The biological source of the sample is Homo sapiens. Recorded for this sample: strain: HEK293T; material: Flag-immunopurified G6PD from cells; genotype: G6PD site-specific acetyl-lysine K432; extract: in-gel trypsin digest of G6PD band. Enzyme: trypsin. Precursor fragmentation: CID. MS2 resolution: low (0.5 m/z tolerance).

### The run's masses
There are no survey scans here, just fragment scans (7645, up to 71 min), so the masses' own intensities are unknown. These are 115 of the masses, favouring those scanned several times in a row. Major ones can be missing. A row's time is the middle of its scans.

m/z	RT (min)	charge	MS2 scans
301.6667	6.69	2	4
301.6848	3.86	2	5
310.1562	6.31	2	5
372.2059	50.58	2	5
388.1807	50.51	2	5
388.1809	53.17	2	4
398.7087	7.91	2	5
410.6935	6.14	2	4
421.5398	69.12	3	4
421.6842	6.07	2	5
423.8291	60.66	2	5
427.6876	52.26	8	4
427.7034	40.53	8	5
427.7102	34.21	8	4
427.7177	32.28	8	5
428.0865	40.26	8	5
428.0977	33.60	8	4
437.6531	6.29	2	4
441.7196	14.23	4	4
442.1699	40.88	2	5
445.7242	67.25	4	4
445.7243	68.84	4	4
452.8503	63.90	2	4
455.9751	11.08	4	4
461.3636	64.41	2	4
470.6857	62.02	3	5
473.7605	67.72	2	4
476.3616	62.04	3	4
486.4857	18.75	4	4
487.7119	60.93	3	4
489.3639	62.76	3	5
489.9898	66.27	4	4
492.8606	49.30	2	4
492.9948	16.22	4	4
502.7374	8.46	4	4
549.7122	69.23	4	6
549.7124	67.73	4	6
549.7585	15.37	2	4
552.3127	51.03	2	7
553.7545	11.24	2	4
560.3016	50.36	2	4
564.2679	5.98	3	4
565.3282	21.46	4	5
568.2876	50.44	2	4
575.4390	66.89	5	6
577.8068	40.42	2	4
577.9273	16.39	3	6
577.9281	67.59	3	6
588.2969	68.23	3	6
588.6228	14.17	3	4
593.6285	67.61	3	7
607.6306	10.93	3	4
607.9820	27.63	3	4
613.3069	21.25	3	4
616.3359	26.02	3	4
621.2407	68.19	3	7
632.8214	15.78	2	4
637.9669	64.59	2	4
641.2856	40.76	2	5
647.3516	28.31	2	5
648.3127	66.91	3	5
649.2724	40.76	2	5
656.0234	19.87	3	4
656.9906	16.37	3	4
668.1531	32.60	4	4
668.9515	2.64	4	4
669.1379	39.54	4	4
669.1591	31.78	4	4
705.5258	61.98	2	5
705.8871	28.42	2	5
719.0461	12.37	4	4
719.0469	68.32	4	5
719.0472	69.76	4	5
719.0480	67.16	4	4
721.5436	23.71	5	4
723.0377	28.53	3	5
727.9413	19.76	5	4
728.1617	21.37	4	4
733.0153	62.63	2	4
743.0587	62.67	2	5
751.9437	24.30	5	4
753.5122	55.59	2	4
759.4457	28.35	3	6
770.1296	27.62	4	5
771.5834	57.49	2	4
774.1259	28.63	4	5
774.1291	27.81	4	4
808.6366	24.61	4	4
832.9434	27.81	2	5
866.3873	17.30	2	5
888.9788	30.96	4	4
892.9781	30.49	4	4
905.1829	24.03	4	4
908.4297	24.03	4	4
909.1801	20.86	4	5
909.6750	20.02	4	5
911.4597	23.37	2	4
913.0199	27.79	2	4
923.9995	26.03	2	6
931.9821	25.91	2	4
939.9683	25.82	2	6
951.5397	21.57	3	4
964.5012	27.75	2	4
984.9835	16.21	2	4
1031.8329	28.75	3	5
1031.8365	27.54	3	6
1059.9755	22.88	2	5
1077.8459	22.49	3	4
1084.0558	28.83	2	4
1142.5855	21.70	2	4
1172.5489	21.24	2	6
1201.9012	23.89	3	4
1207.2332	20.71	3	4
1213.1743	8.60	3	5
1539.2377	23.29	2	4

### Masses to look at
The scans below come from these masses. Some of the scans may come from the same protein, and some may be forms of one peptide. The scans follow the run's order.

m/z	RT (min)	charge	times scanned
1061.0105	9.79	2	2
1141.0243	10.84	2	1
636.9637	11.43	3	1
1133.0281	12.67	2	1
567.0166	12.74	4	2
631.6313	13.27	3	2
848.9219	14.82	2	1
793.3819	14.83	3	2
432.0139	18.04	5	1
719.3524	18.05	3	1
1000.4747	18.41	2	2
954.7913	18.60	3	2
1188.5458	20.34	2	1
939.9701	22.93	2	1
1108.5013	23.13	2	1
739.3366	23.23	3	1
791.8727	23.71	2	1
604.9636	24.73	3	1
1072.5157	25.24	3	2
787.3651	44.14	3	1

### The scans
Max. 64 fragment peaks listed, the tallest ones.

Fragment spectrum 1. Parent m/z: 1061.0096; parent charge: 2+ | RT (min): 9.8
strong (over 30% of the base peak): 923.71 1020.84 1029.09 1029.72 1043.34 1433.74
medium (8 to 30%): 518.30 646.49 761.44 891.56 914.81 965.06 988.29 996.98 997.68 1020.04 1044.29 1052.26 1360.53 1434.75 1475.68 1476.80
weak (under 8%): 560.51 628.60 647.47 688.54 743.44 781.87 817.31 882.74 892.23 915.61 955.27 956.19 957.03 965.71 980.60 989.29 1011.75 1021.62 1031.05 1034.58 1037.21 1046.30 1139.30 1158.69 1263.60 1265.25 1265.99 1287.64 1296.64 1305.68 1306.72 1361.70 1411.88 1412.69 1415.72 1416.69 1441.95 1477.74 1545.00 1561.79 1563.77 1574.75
Peptide matches:
#1 LVAM(ox)EKPASTNSDDVRDEK 99%
Protein: Glucose-6-phosphate 1-dehydrogenase (G6PD, P11413)
Fragment assignments:
- 646.49: y5
- 647.47: y5 M+1
- 688.54: b6
- 743.44: y6-H2O
- 761.44: y6
- 923.71: b17 2+
- 988.29: b18 2+
- 1052.26: p-H2O 2+
- 1158.69: b11
- 1360.53: b13
- 1361.70: b13 M+1
- 1415.72: y13-H2O
- 1433.74: y13
- 1434.75: y13 M+1
- 1475.68: b14
- 1476.80: b14 M+1
- 1561.79: y14
- 1574.75: b15

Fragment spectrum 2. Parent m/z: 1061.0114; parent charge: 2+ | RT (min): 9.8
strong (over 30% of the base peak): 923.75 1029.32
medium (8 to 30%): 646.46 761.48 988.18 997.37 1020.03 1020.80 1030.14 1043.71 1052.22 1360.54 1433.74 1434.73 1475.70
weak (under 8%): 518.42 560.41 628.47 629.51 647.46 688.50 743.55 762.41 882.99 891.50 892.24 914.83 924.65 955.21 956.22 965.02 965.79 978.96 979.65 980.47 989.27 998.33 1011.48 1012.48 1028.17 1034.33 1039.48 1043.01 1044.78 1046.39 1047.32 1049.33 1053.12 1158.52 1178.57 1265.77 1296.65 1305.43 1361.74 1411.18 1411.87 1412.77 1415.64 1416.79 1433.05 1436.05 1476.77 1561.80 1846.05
Same precursor as scan 1 and at about the same time. Recurring here: that scan's b13, b14, b17 2+, b18 2+, y5, y6, y13 and y14.
Peptide matches:
#1 LVAM(ox)EKPASTNSDDVRDEK 99%
Protein: Glucose-6-phosphate 1-dehydrogenase (G6PD, P11413)
Fragment assignments:
- 628.47: y5-H2O
- 646.46: y5
- 647.46: y5 M+1
- 688.50: b6
- 761.48: y6
- 762.41: y6 M+1
- 923.75: b17 2+
- 988.18: b18 2+
- 1052.22: p-H2O 2+
- 1158.52: b11
- 1265.77: y11
- 1360.54: b13
- 1361.74: b13 M+1
- 1415.64: y13-H2O
- 1416.79: y13-NH3
- 1433.74: y13
- 1434.73: y13 M+1
- 1475.70: b14
- 1476.77: b14 M+1
- 1561.80: y14

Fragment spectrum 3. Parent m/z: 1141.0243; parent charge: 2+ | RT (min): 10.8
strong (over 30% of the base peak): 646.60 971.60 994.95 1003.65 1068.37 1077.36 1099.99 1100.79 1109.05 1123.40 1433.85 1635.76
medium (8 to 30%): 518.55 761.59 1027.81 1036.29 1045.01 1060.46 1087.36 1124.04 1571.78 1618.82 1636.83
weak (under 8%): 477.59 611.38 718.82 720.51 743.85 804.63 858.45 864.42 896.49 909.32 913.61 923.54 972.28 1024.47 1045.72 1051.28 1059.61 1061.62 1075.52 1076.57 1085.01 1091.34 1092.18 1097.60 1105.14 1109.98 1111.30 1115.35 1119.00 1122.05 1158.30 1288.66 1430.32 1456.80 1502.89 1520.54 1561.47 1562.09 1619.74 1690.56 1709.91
Against scan 2, this peptide measures about 160.03 Da heavier. The peaks in common include scan 2's y5, y6 and y13. Moved by the same mass, divided by the ion's charge: scan 2's b14 to 1635.76 (b15 here), b17 2+ to 1003.65 (b18 2+ here), b18 2+ to 1068.37 (b19 2+ here).
Peptide matches:
#1 C(cam)LVAM(ox)EKPASTNSDDVRDEK 90%
Protein: Glucose-6-phosphate 1-dehydrogenase (G6PD, P11413)
Fragment assignments:
- 646.60: y5
- 720.51: b6
- 761.59: y6
- 858.45: y7-H2O
- 1003.65: b18 2+
- 1059.61: y9-H2O
- 1060.46: y9-NH3
- 1061.62: y9-NH3 M+1
- 1068.37: b19 2+
- 1077.36: y9
- 1433.85: y13
- 1502.89: b14-H2O
- 1618.82: b15-NH3
- 1619.74: b15-NH3 M+1
- 1635.76: b15
- 1636.83: b15 M+1

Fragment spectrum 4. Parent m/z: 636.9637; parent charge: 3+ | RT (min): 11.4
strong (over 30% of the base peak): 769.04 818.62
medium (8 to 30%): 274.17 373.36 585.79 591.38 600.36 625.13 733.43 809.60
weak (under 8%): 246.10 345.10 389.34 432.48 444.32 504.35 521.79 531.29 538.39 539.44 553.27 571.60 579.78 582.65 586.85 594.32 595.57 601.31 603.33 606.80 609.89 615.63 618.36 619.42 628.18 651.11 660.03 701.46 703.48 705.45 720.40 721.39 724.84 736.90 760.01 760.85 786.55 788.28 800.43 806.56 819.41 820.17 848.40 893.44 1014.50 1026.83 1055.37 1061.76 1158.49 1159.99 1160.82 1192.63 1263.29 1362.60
Relative to scan 3, the neutral mass is about 372.16 Da lighter. The peaks in common include that scan's b6. Moved by the same mass: scan 3's y9 to 705.45 (y6 here), y13 to 1061.76 (y10 here).
Peptide matches:
#1 C(cam)LVAM(ox)EKPASTNSDDVR 99%
Protein: Glucose-6-phosphate 1-dehydrogenase (G6PD, P11413)
Fragment assignments:
- 274.17: b2 or y2
- 373.36: b3
- 444.32: b4
- 531.29: y10 2+
- 591.38: y5 or b5
- 703.48: b13 2+
- 705.45: y6
- 720.40: b6
- 721.39: b6 M+1
- 733.43: y13 2+
- 769.04: y14 2+
- 806.56: y7
- 809.60: b15-H2O 2+ or y15-H2O 2+
- 818.62: y15 2+ or b15 2+
- 893.44: y8
- 1061.76: y10

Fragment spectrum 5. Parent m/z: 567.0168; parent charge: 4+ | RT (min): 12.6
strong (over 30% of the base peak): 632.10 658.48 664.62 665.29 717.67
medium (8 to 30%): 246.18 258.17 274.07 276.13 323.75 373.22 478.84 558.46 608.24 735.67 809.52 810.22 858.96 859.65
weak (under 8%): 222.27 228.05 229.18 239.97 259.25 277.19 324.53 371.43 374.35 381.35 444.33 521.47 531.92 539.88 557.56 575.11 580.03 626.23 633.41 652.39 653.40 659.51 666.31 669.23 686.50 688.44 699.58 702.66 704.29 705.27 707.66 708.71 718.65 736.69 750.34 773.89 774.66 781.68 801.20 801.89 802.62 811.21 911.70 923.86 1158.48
Peptide matches:
#1 C(cam)LVAMEKPASTNSDDVRDEK 99%
Protein: Glucose-6-phosphate 1-dehydrogenase (G6PD, P11413)
Fragment assignments:
- 246.18: a2
- 258.17: y2-H2O
- 274.07: b2
- 276.13: y2
- 323.75: y5 2+
- 373.22: b3
- 374.35: b3 M+1
- 444.33: b4
- 478.84: y13 3+
- 558.46: y15-H2O 3+
- 575.11: b5
- 608.24: y16 3+
- 632.10: y17 3+
- 633.41: y11 2+
- 704.29: b6
- 705.27: b6 M+1
- 717.67: y13 2+
- 810.22: b15 2+
- 859.65: b16 2+

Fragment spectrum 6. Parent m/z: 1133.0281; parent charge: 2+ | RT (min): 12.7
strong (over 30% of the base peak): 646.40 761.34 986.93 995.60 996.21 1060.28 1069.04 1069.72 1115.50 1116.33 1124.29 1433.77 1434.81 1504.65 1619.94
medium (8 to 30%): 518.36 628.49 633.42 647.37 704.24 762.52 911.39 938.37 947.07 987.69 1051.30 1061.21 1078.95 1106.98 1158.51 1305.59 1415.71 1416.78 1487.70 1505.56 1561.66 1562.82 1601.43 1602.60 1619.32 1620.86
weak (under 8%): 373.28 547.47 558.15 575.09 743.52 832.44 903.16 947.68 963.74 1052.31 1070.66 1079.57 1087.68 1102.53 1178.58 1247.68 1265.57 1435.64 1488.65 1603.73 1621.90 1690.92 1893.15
Same neutral mass as scan 5, at another charge and at about the same time. The peaks in common include that scan's b5, b6 and y11 2+.
Peptide matches:
#1 C(cam)LVAMEKPASTNSDDVRDEK 99%
Protein: Glucose-6-phosphate 1-dehydrogenase (G6PD, P11413)
Fragment assignments:
- 575.09: b5
- 628.49: y5-H2O
- 633.42: y11 2+
- 646.40: y5
- 647.37: y5 M+1
- 704.24: b6
- 743.52: y6-H2O
- 761.34: y6
- 762.52: y6 M+1
- 832.44: b7
- 911.39: b8-H2O or y16 2+
- 947.07: y17 2+
- 995.60: b18 2+
- 1060.28: b19 2+
- 1087.68: b10
- 1124.29: p-H2O 2+
- 1178.58: y10
- 1247.68: y11-H2O
- 1265.57: y11
- 1415.71: y13-H2O
- 1416.78: y13-H2O M+1
- 1433.77: y13
- 1434.81: y13 M+1
- 1487.70: b14-NH3
- 1488.65: b14-NH3 M+1
- 1504.65: b14
- 1505.56: b14 M+1
- 1561.66: y14
- 1562.82: y14 M+1
- 1602.60: b15-NH3
- 1603.73: b15-NH3 M+1
- 1619.94: b15
- 1620.86: b15 M+1

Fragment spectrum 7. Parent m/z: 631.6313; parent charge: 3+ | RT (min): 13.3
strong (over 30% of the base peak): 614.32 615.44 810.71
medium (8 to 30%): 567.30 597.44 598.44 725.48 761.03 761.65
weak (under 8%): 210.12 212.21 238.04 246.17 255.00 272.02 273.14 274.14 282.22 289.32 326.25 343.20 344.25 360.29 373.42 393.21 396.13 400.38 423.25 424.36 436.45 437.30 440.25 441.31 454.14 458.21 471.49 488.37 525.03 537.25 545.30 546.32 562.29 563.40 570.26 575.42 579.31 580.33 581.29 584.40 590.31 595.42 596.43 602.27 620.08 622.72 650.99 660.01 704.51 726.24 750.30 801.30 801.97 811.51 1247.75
Peptide matches:
#1 C(cam)LVAMEKPASTNSDDVR 30%
Protein: Glucose-6-phosphate 1-dehydrogenase (G6PD, P11413), if the peptide is right
Fragment assignments:
- 246.17: a2
- 575.42: b5
- 660.01: y12 2+
- 704.51: b6
- 725.48: y13 2+
- 761.03: y14 2+
- 810.71: y15 2+ or b15 2+

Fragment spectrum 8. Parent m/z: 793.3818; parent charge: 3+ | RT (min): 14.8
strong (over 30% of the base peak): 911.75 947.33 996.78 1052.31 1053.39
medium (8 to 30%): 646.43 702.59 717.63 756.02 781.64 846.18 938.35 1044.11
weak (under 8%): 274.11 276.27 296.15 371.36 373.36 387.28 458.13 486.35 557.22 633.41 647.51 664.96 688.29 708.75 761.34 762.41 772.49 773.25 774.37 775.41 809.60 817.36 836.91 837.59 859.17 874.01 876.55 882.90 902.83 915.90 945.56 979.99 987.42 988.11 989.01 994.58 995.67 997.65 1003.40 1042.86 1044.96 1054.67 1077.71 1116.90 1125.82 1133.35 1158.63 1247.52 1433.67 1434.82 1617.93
Relative to scan 6, the neutral mass is about 113.08 Da heavier. Shared peaks include scan 6's y5, y6, y11 2+, y13 and y17 2+. Shifted by that mass, divided by the ion's charge: scan 6's b5 to 688.29 (b6 here), b6 to 817.36 (b7 here), b14 to 1617.93 (b15 here), b18 2+ to 1052.31 (b19 2+ here).
Peptide matches:
#1 LC(cam)LVAMEKPASTNSDDVRDEK 99%
Protein: Glucose-6-phosphate 1-dehydrogenase (G6PD, P11413)
Fragment assignments:
- 274.11: b2
- 276.27: y2
- 387.28: b3
- 486.35: b4
- 633.41: y11 2+
- 646.43: y5
- 647.51: y5 M+1
- 688.29: b6
- 702.59: y19 3+
- 717.63: y13 2+
- 756.02: y20 3+
- 761.34: y6
- 762.41: y6 M+1
- 772.49: y14-H2O 2+
- 781.64: y14 2+
- 809.60: b15 2+
- 817.36: b7
- 836.91: y15-H2O 2+
- 846.18: y15 2+
- 911.75: y16 2+
- 938.35: y17-H2O 2+ or y17-NH3 2+
- 947.33: y17 2+
- 987.42: y18-H2O 2+
- 994.58: b18 2+
- 996.78: y18 2+
- 1044.11: y19-H2O 2+
- 1052.31: b19 2+
- 1133.35: y20 2+
- 1247.52: y11-H2O
- 1433.67: y13
- 1434.82: y13 M+1
- 1617.93: b15

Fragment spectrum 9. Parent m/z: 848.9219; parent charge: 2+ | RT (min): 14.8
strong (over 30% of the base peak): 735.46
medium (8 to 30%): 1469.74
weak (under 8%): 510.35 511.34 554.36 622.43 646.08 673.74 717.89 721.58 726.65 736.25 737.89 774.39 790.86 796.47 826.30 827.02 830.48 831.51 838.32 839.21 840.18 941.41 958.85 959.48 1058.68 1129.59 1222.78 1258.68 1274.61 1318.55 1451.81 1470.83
Peptide matches:
#1 VQPNEAVYTK(cam)MMTK 60%
#2 VQPNEAVYTKM(cam)MTK 10%
Too few site-determining ions to place the modification firmly.
Protein: Glucose-6-phosphate 1-dehydrogenase (G6PD, P11413), if the peptide is right
Fragment assignments for the leading candidate:
- 735.46: y12 2+
- 796.47: y6
- 959.48: y7
- 1058.68: y8
- 1129.59: y9
- 1258.68: y10
- 1318.55: b11
- 1469.74: y12
- 1470.83: y12 M+1

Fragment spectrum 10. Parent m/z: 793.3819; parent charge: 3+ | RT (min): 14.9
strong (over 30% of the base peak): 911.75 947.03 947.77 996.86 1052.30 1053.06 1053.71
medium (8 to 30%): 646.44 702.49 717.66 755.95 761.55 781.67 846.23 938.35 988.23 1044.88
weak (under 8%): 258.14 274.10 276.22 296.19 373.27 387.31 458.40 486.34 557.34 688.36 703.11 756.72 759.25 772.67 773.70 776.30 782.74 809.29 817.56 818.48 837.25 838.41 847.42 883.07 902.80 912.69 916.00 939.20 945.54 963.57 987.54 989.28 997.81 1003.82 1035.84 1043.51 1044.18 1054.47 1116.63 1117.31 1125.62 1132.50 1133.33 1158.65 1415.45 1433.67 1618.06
The same precursor as scan 8 and at about the same time. Shared peaks include that scan's y14 2+, y15 2+, y16 2+, y17 2+, y18 2+, y19 3+, y20 2+ and y20 3+.
Peptide matches:
#1 LC(cam)LVAMEKPASTNSDDVRDEK 99%
Protein: Glucose-6-phosphate 1-dehydrogenase (G6PD, P11413)
Fragment assignments:
- 258.14: y2-H2O
- 274.10: b2
- 276.22: y2
- 373.27: y3-H2O
- 387.31: b3
- 458.40: a4
- 486.34: b4
- 646.44: y5
- 688.36: b6
- 702.49: y19 3+
- 717.66: y13 2+
- 755.95: y20 3+
- 761.55: y6
- 781.67: y14 2+
- 817.56: b7
- 818.48: b7 M+1
- 846.23: y15 2+
- 911.75: y16 2+
- 938.35: y17-H2O 2+ or y17-NH3 2+
- 947.03: y17 2+
- 963.57: y8
- 987.54: y18-H2O 2+
- 996.86: y18 2+
- 1044.88: y19-NH3 2+
- 1052.30: b19 2+
- 1116.63: b20 2+
- 1133.33: y20 2+
- 1433.67: y13

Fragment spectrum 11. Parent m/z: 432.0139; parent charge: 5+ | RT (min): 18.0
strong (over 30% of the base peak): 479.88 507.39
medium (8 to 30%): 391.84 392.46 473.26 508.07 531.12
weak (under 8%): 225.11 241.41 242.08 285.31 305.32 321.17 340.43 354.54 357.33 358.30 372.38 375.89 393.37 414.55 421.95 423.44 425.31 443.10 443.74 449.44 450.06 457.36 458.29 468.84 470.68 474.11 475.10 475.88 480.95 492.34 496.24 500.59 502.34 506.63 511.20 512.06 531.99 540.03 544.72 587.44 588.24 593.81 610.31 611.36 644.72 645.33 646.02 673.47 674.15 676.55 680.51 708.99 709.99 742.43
Peptide matches:
#1 LQFHDVAGDIFH(cam)QQC(cam)KR 35%
#2 LQFHDVAGDIFHQQC(cam)K(cam)R 35%
Too few site-determining ions to place the modification firmly.
Protein: Glucose-6-phosphate 1-dehydrogenase (G6PD, P11413), if the peptide is right
Fragment assignments for the leading candidate:
- 225.11: b2-NH3
- 242.08: b2
- 391.84: y8 3+
- 473.26: y11 3+
- 479.88: b12 3+
- 492.34: b9 2+
- 531.12: y7 2+
- 673.47: y10 2+
- 708.99: y11 2+

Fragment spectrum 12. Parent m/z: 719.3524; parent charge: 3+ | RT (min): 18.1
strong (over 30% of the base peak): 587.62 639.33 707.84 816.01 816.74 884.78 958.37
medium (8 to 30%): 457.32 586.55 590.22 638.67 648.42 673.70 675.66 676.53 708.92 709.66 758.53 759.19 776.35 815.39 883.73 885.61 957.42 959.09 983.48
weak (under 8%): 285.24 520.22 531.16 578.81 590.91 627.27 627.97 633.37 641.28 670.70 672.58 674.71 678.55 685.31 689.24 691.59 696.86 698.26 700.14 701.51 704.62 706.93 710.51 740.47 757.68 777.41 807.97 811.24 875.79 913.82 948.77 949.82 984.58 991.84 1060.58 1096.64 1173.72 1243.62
Peptide matches:
#1 LQFHDVAGDIFHQQC(cam)K(cam)R 85%
Protein: Glucose-6-phosphate 1-dehydrogenase (G6PD, P11413)
Fragment assignments:
- 457.32: y6 2+
- 520.22: y3
- 587.62: y8 2+
- 590.22: y14 3+
- 639.33: y15 3+
- 641.28: b5
- 648.42: y4
- 673.70: y10 2+
- 740.47: b6
- 758.53: y12 2+
- 776.35: y5
- 777.41: y5 M+1
- 816.01: y13 2+
- 884.78: y14 2+
- 958.37: y15 2+
- 983.48: b9
- 984.58: b9 M+1
- 1060.58: y7
- 1096.64: b10
- 1173.72: y8
- 1243.62: b11

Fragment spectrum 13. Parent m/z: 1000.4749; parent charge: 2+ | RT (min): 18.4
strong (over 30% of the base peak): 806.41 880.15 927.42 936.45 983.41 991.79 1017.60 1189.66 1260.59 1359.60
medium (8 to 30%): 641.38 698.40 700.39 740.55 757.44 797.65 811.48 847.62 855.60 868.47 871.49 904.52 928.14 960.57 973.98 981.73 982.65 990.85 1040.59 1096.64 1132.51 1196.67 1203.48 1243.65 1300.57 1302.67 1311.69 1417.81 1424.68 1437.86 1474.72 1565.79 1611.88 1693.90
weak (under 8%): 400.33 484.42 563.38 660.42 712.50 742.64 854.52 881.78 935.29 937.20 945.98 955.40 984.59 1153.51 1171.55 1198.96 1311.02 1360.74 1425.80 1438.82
Against scan 12, the neutral mass is about 156.10 Da lighter. Recurring here: scan 12's b5, b6, b9, b10 and b11. Shifted by that mass, divided by the ion's charge: that scan's y7 to 904.52 (y6 here), y8 to 1017.60 (y7 here), y14 2+ to 806.41 (y13 2+ here), y15 2+ to 880.15 (y14 2+ here).
Peptide matches:
#1 LQFHDVAGDIFH(cam)QQC(cam)K 70%
Protein: Glucose-6-phosphate 1-dehydrogenase (G6PD, P11413), if the peptide is right
Fragment assignments:
- 563.38: y4
- 641.38: b5
- 712.50: a6
- 740.55: b6
- 757.44: y5
- 797.65: y13-H2O 2+
- 806.41: y13 2+
- 811.48: b7
- 847.62: b14 2+
- 868.47: b8
- 880.15: y14 2+
- 904.52: y6
- 927.42: b15 2+
- 983.41: b9
- 984.59: b9 M+1
- 991.79: p-H2O 2+
- 1017.60: y7
- 1096.64: b10
- 1132.51: y8
- 1171.55: y9-H2O
- 1189.66: y9
- 1243.65: b11
- 1260.59: y10
- 1359.60: y11
- 1360.74: y11 M+1
- 1437.86: b12
- 1438.82: b12 M+1
- 1474.72: y12
- 1565.79: b13
- 1611.88: y13
- 1693.90: b14

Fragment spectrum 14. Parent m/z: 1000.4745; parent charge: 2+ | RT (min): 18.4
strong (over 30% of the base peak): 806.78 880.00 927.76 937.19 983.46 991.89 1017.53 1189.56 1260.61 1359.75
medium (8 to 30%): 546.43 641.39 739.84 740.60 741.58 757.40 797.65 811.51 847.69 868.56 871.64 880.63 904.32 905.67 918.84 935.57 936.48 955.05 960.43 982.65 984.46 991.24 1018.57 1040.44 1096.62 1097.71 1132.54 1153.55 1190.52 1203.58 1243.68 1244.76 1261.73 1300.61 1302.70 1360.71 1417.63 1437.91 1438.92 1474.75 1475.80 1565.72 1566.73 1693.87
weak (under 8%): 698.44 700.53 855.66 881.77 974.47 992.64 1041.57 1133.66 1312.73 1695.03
Compared with scan 12, this peptide measures about 156.10 Da lighter. Recurring here: that scan's b5, b9, b10 and b11. Moved by the same mass, divided by the ion's charge: scan 12's y8 to 1017.53 (y7 here), y14 2+ to 806.78 (y13 2+ here), y15 2+ to 880.00 (y14 2+ here).
Peptide matches:
#1 LQFHDVAGDIFH(cam)QQC(cam)K 70%
Protein: Glucose-6-phosphate 1-dehydrogenase (G6PD, P11413), if the peptide is right
Fragment assignments:
- 641.39: b5
- 757.40: y5
- 806.78: y13 2+
- 811.51: b7
- 847.69: b14 2+
- 868.56: b8
- 880.00: y14 2+
- 927.76: b15 2+
- 983.46: b9
- 984.46: b9 M+1
- 991.89: p-H2O 2+
- 1017.53: y7
- 1018.57: y7 M+1
- 1096.62: b10
- 1097.71: b10 M+1
- 1132.54: y8
- 1133.66: y8 M+1
- 1189.56: y9
- 1190.52: y9 M+1
- 1243.68: b11
- 1244.76: b11 M+1
- 1260.61: y10
- 1261.73: y10 M+1
- 1359.75: y11
- 1360.71: y11 M+1
- 1474.75: y12
- 1475.80: y12 M+1
- 1565.72: b13
- 1566.73: b13 M+1
- 1693.87: b14
- 1695.03: b14 M+1

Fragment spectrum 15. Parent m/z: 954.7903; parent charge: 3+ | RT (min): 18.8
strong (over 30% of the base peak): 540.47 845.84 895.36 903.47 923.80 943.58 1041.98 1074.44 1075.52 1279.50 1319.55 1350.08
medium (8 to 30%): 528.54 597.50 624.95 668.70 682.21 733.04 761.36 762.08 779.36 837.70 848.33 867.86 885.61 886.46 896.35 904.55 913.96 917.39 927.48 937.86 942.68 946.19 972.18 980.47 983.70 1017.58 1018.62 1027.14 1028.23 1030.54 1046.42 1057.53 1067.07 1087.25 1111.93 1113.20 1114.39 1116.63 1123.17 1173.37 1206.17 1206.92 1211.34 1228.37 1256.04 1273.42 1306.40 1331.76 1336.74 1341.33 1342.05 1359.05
Peptide matches:
#1 C(cam)ISE(me)VQANNVVLGQYVGNPDGEGEATK 35%
Protein: Glucose-6-phosphate 1-dehydrogenase (G6PD, P11413), if the peptide is right
Fragment assignments:
- 733.04: y14 2+
- 761.36: y15 2+
- 845.84: b15 2+
- 867.86: y17 2+
- 895.36: b16 2+
- 903.47: y9
- 904.55: y9 M+1
- 917.39: y18 2+
- 923.80: b17 2+
- 980.47: b18 2+
- 1017.58: y10
- 1018.62: y10 M+1
- 1030.54: b9
- 1057.53: y11-NH3 or y21-H2O 2+
- 1074.44: y11
- 1075.52: y11 M+1
- 1336.74: y13

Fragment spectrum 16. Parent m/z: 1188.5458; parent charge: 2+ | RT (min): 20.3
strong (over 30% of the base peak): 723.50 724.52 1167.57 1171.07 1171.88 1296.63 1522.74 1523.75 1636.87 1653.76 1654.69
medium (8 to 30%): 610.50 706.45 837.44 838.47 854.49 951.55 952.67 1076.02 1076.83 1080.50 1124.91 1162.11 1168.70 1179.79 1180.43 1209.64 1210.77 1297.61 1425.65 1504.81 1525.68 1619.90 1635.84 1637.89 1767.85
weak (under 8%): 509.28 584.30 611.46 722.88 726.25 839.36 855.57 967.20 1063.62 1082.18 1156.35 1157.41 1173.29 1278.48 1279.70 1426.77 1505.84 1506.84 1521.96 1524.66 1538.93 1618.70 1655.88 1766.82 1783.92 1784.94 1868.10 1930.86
Peptide matches:
#1 KP(ox)GM(ox)FFNPEESELDLTYGNR 65%
Protein: Glucose-6-phosphate 1-dehydrogenase (G6PD, P11413), if the peptide is right
Fragment assignments:
- 509.28: y4
- 584.30: y10 2+
- 610.50: y5
- 611.46: y5 M+1
- 706.45: y6-NH3
- 723.50: y6
- 724.52: y6 M+1
- 837.44: b7-NH3
- 838.47: y7
- 839.36: y7 M+1
- 854.49: b7
- 855.57: b7 M+1
- 951.55: y8 or b8
- 1080.50: b9 or y9
- 1124.91: y19 2+
- 1167.57: y10
- 1168.70: y10 M+1
- 1179.79: p-H2O 2+
- 1180.43: p-NH3 2+
- 1209.64: b10
- 1210.77: b10 M+1
- 1296.63: y11
- 1297.61: y11 M+1
- 1425.65: b12 or y12
- 1504.81: y13-H2O
- 1505.84: y13-H2O M+1
- 1522.74: y13
- 1523.75: y13 M+1
- 1538.93: b13
- 1618.70: y14-H2O
- 1635.84: b14-H2O
- 1636.87: y14
- 1637.89: y14 M+1
- 1653.76: b14
- 1654.69: b14 M+1
- 1783.92: y15
- 1784.94: y15 M+1
- 1930.86: y16

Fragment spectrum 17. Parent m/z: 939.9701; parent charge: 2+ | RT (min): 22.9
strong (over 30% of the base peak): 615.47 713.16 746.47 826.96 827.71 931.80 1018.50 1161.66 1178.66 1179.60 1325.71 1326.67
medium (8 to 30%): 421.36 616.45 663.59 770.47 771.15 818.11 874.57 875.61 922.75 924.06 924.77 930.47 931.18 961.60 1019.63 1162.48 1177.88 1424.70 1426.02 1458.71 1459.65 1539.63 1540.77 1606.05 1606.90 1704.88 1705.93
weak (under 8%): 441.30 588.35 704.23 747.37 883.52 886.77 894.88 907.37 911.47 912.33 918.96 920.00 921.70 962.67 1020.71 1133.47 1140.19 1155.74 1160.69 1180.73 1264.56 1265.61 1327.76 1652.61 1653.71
Peptide matches:
#1 LILDVFC(cam)GSQMH(cam)FVR 90%
Protein: Glucose-6-phosphate 1-dehydrogenase (G6PD, P11413)
Fragment assignments:
- 421.36: y3
- 615.47: y4
- 616.45: y4 M+1
- 663.59: y10 2+
- 713.16: y11 2+
- 746.47: y5
- 747.37: y5 M+1
- 770.47: y12 2+
- 818.11: y13-H2O 2+
- 826.96: y13 2+
- 874.57: y6
- 875.61: y6 M+1
- 883.52: y14 2+
- 931.18: p-H2O 2+
- 961.60: y7
- 962.67: y7 M+1
- 1018.50: y8
- 1019.63: y8 M+1
- 1160.69: y9-H2O
- 1178.66: y9
- 1179.60: y9 M+1
- 1325.71: y10
- 1326.67: y10 M+1
- 1424.70: y11
- 1458.71: b12
- 1459.65: b12 M+1
- 1704.88: b14
- 1705.93: b14 M+1

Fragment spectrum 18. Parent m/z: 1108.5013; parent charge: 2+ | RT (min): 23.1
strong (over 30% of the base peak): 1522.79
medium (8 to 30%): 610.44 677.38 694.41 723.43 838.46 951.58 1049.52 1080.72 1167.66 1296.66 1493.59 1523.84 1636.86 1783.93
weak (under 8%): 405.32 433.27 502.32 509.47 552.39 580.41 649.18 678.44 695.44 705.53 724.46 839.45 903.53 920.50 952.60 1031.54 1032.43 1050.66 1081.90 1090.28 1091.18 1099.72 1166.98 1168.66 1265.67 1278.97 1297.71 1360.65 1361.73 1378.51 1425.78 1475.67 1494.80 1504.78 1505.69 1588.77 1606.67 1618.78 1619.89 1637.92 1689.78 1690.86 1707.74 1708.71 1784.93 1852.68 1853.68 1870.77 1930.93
Peptide matches:
#1 PGMFFNPEESELDLTYGNR 98%
Protein: Glucose-6-phosphate 1-dehydrogenase (G6PD, P11413)
Fragment assignments:
- 405.32: a4
- 433.27: b4
- 509.47: y4
- 552.39: a5
- 580.41: b5
- 610.44: y5
- 677.38: b6-NH3
- 678.44: b6-NH3 M+1
- 694.41: b6
- 695.44: b6 M+1
- 723.43: y6
- 724.46: y6 M+1
- 838.46: y7
- 839.45: y7 M+1
- 903.53: b8-NH3
- 920.50: b8
- 951.58: y8
- 952.60: y8 M+1
- 1032.43: b9-NH3
- 1049.52: b9
- 1050.66: b9 M+1
- 1080.72: y9
- 1081.90: y9 M+1
- 1099.72: p-H2O 2+
- 1167.66: y10
- 1168.66: y10 M+1
- 1265.67: b11
- 1296.66: y11
- 1297.71: y11 M+1
- 1360.65: b12-H2O
- 1361.73: b12-NH3
- 1425.78: y12
- 1475.67: b13-H2O
- 1493.59: b13
- 1504.78: y13-H2O
- 1522.79: y13
- 1523.84: y13 M+1
- 1588.77: b14-H2O
- 1606.67: b14
- 1618.78: y14-H2O
- 1619.89: y14-NH3
- 1636.86: y14
- 1637.92: y14 M+1
- 1689.78: b15-H2O
- 1707.74: b15
- 1708.71: b15 M+1
- 1783.93: y15
- 1784.93: y15 M+1
- 1870.77: b16
- 1930.93: y16

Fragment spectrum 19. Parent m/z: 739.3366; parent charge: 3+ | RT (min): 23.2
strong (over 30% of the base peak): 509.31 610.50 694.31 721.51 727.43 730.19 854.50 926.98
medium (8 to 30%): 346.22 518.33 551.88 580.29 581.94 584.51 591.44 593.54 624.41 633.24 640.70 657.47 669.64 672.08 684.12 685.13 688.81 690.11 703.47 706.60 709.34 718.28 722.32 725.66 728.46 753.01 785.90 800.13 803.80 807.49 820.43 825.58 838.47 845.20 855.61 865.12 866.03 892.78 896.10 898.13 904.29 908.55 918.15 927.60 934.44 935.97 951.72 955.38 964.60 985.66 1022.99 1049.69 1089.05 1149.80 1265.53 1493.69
Same neutral mass as scan 18, in a different charge state and at about the same time. Recurring here: that scan's b5, b6, b11, b13, y4, y5 and y7.
Peptide matches:
#1 PGMFFNPEESELDLTYGNR 99%
Protein: Glucose-6-phosphate 1-dehydrogenase (G6PD, P11413)
Fragment assignments:
- 346.22: y3
- 509.31: y4
- 580.29: b5
- 584.51: y10 2+
- 610.50: y5
- 624.41: b11-H2O 2+
- 633.24: b11 2+
- 690.11: b12 2+
- 694.31: b6
- 753.01: y13-H2O 2+
- 820.43: y7-H2O
- 838.47: y7
- 854.50: b15 2+
- 892.78: y15 2+
- 926.98: b16-H2O 2+
- 935.97: b16 2+
- 964.60: b17 2+
- 1265.53: b11
- 1493.69: b13

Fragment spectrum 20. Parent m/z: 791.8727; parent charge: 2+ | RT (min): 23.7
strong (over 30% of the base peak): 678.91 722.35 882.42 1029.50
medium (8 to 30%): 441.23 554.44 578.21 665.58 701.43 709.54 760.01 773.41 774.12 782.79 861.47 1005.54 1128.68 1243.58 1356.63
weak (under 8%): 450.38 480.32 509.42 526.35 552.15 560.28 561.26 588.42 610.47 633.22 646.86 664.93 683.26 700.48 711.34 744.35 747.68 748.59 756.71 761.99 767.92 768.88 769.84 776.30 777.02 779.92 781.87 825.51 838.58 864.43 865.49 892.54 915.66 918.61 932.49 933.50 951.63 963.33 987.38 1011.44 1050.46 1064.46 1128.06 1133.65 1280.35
Against scan 17, the neutral mass is about 296.19 Da lighter. Moved by the same mass: scan 17's y5 to 450.38 (y3 here), y6 to 578.21 (y4 here), y8 to 722.35 (y6 here), y9 to 882.42 (y7 here), y10 to 1029.50 (y8 here).
Peptide matches:
#1 LILDVFC(cam)GSQM(ox)HF 95%
Protein: Glucose-6-phosphate 1-dehydrogenase (G6PD, P11413)
Fragment assignments:
- 450.38: y3
- 526.35: a5
- 554.44: b5
- 560.28: y4-H2O
- 561.26: y4-NH3
- 578.21: y4
- 678.91: y11 2+
- 701.43: b6
- 709.54: b12 2+
- 722.35: y6
- 782.79: p-H2O 2+
- 861.47: b7
- 864.43: y7-H2O
- 882.42: y7
- 918.61: b8
- 1005.54: b9
- 1011.44: y8-H2O
- 1029.50: y8
- 1128.68: y9
- 1133.65: b10
- 1243.58: y10
- 1356.63: y11

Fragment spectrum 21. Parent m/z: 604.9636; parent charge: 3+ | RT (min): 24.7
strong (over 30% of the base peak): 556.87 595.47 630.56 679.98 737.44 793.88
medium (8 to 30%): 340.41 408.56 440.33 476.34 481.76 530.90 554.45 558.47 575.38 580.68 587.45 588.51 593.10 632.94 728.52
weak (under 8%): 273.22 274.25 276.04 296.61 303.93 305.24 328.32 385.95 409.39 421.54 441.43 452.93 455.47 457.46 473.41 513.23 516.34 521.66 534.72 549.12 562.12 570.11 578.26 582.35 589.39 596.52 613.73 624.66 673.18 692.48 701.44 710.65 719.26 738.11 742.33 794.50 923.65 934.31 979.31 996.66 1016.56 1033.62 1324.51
Compared with scan 17, the neutral mass is about 66.06 Da lighter. The peaks in common include scan 17's y3. Shifted by that mass, divided by the ion's charge: that scan's y10 2+ to 630.56, y11 2+ to 679.98, y12 2+ to 737.44, y13 2+ to 793.88.
Peptide matches:
#1 LILDVFC(triox)GSQMHFVR 85%
Protein: Glucose-6-phosphate 1-dehydrogenase (G6PD, P11413)
Fragment assignments:
- 340.41: b3
- 421.54: y3
- 452.93: y7 2+
- 554.45: b5
- 556.87: y9 2+
- 558.47: y4
- 630.56: y10 2+
- 679.98: y11 2+
- 701.44: b6
- 728.52: y12-H2O 2+
- 737.44: y12 2+
- 793.88: y13 2+
- 996.66: b9

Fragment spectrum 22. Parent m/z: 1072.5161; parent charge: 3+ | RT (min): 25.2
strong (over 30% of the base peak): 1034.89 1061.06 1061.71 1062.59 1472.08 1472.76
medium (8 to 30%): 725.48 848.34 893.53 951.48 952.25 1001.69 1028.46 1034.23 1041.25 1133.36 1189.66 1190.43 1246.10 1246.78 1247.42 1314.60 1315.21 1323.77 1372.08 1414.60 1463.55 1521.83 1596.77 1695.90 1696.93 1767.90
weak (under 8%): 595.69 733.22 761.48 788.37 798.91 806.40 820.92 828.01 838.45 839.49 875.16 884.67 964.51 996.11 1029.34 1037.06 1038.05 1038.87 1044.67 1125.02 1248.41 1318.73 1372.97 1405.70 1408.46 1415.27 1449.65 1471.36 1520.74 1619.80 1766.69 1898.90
Relative to scan 4, this peptide measures about 1306.66 Da heavier. Recurring here: that scan's y7, y8 and y10.
Peptide matches:
#1 DVMQNHLLQMLC(cam)LVAMEKPASTNSDDVR 99%
Protein: Glucose-6-phosphate 1-dehydrogenase (G6PD, P11413)
Fragment assignments:
- 725.48: b6 or y13 2+
- 788.37: y7-H2O
- 806.40: y7
- 838.45: b7
- 848.34: b14 2+
- 893.53: y8
- 951.48: b8
- 964.51: y9
- 1028.46: y27-H2O 3+
- 1034.23: y27 3+
- 1044.67: y10-NH3
- 1061.71: y10
- 1062.59: y10 M+1
- 1133.36: y20 2+
- 1189.66: y11
- 1246.10: y22 2+
- 1247.42: b22-H2O 2+
- 1314.60: y23 2+
- 1318.73: y12
- 1323.77: b11
- 1372.08: y24 2+
- 1414.60: b25 2+
- 1449.65: y13
- 1472.08: b26 2+
- 1520.74: y14
- 1596.77: b13
- 1619.80: y15
- 1695.90: b14
- 1696.93: b14 M+1

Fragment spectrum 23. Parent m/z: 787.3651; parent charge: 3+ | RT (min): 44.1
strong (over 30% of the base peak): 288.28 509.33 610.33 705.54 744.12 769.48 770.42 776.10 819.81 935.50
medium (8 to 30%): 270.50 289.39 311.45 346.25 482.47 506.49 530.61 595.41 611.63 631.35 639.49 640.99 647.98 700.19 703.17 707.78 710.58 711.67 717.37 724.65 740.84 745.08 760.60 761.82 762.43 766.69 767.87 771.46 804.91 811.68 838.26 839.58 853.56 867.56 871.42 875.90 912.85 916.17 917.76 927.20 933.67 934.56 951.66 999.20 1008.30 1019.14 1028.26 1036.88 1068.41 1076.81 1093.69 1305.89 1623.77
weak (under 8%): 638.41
Peptide matches:
#1 KPGM(ox)FFNPEESELDLTYGNR 35%
#2 KP(ox)GMFFNPEESELDLTYGNR 30%
#3 KPGMFFNP(ox)EESELDLTYGNR 5%
Too few site-determining ions to place the modification firmly.
Protein: Glucose-6-phosphate 1-dehydrogenase (G6PD, P11413), if the peptide is right
Fragment assignments for the leading candidate:
- 346.25: y3
- 509.33: y4
- 610.33: y5
- 640.99: b11 2+
- 705.54: b12 2+
- 761.82: y13 2+ or b13 2+
- 819.81: b14 2+
- 838.26: y7 or b7
- 875.90: b15 2+
- 935.50: b8
- 951.66: y8
- 999.20: b17-H2O 2+
- 1008.30: b17 2+
- 1036.88: b18 2+
- 1068.41: y18 2+
- 1093.69: b19 2+

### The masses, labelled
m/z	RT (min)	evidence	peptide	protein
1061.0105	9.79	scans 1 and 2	LVAM(ox)EKPASTNSDDVRDEK	G6PD
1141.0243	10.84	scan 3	C(cam)LVAM(ox)EKPASTNSDDVRDEK	G6PD
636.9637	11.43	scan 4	C(cam)LVAM(ox)EKPASTNSDDVR	G6PD
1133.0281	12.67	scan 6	C(cam)LVAMEKPASTNSDDVRDEK	G6PD
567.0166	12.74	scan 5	C(cam)LVAMEKPASTNSDDVRDEK	G6PD
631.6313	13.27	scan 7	C(cam)LVAMEKPASTNSDDVR (only a guess)	G6PD, if the peptide is right
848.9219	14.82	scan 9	VQPNEAVYTK(cam)MMTK (uncertain)	G6PD, if the peptide is right
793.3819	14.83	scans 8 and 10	LC(cam)LVAMEKPASTNSDDVRDEK	G6PD
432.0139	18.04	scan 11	LQFHDVAGDIFH(cam)QQC(cam)KR (only a guess)	G6PD, if the peptide is right
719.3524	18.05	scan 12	LQFHDVAGDIFHQQC(cam)K(cam)R	G6PD
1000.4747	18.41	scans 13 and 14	LQFHDVAGDIFH(cam)QQC(cam)K (uncertain)	G6PD, if the peptide is right
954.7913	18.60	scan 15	C(cam)ISE(me)VQANNVVLGQYVGNPDGEGEATK (only a guess)	G6PD, if the peptide is right
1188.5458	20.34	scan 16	KP(ox)GM(ox)FFNPEESELDLTYGNR (uncertain)	G6PD, if the peptide is right
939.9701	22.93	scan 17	LILDVFC(cam)GSQMH(cam)FVR	G6PD
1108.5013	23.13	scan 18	PGMFFNPEESELDLTYGNR	G6PD
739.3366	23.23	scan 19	PGMFFNPEESELDLTYGNR	G6PD
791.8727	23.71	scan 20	LILDVFC(cam)GSQM(ox)HF	G6PD
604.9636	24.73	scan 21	LILDVFC(triox)GSQMHFVR	G6PD
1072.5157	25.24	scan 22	DVMQNHLLQMLC(cam)LVAMEKPASTNSDDVR	G6PD
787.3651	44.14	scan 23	KPGM(ox)FFNPEESELDLTYGNR (only a guess)	G6PD, if the peptide is right

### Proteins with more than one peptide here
- Scans 1, 2, 3, 4, 5, 6, 8, 10, 12, 17, 18, 19, 20, 21 and 22: 9 peptides of Glucose-6-phosphate 1-dehydrogenase (G6PD, P11413). These scans cover residues 258-288, 371-387, 409-427 and 440-454 of its 515 residues. Scans 7, 9, 11, 13, 14, 15, 16 and 23 may belong here too.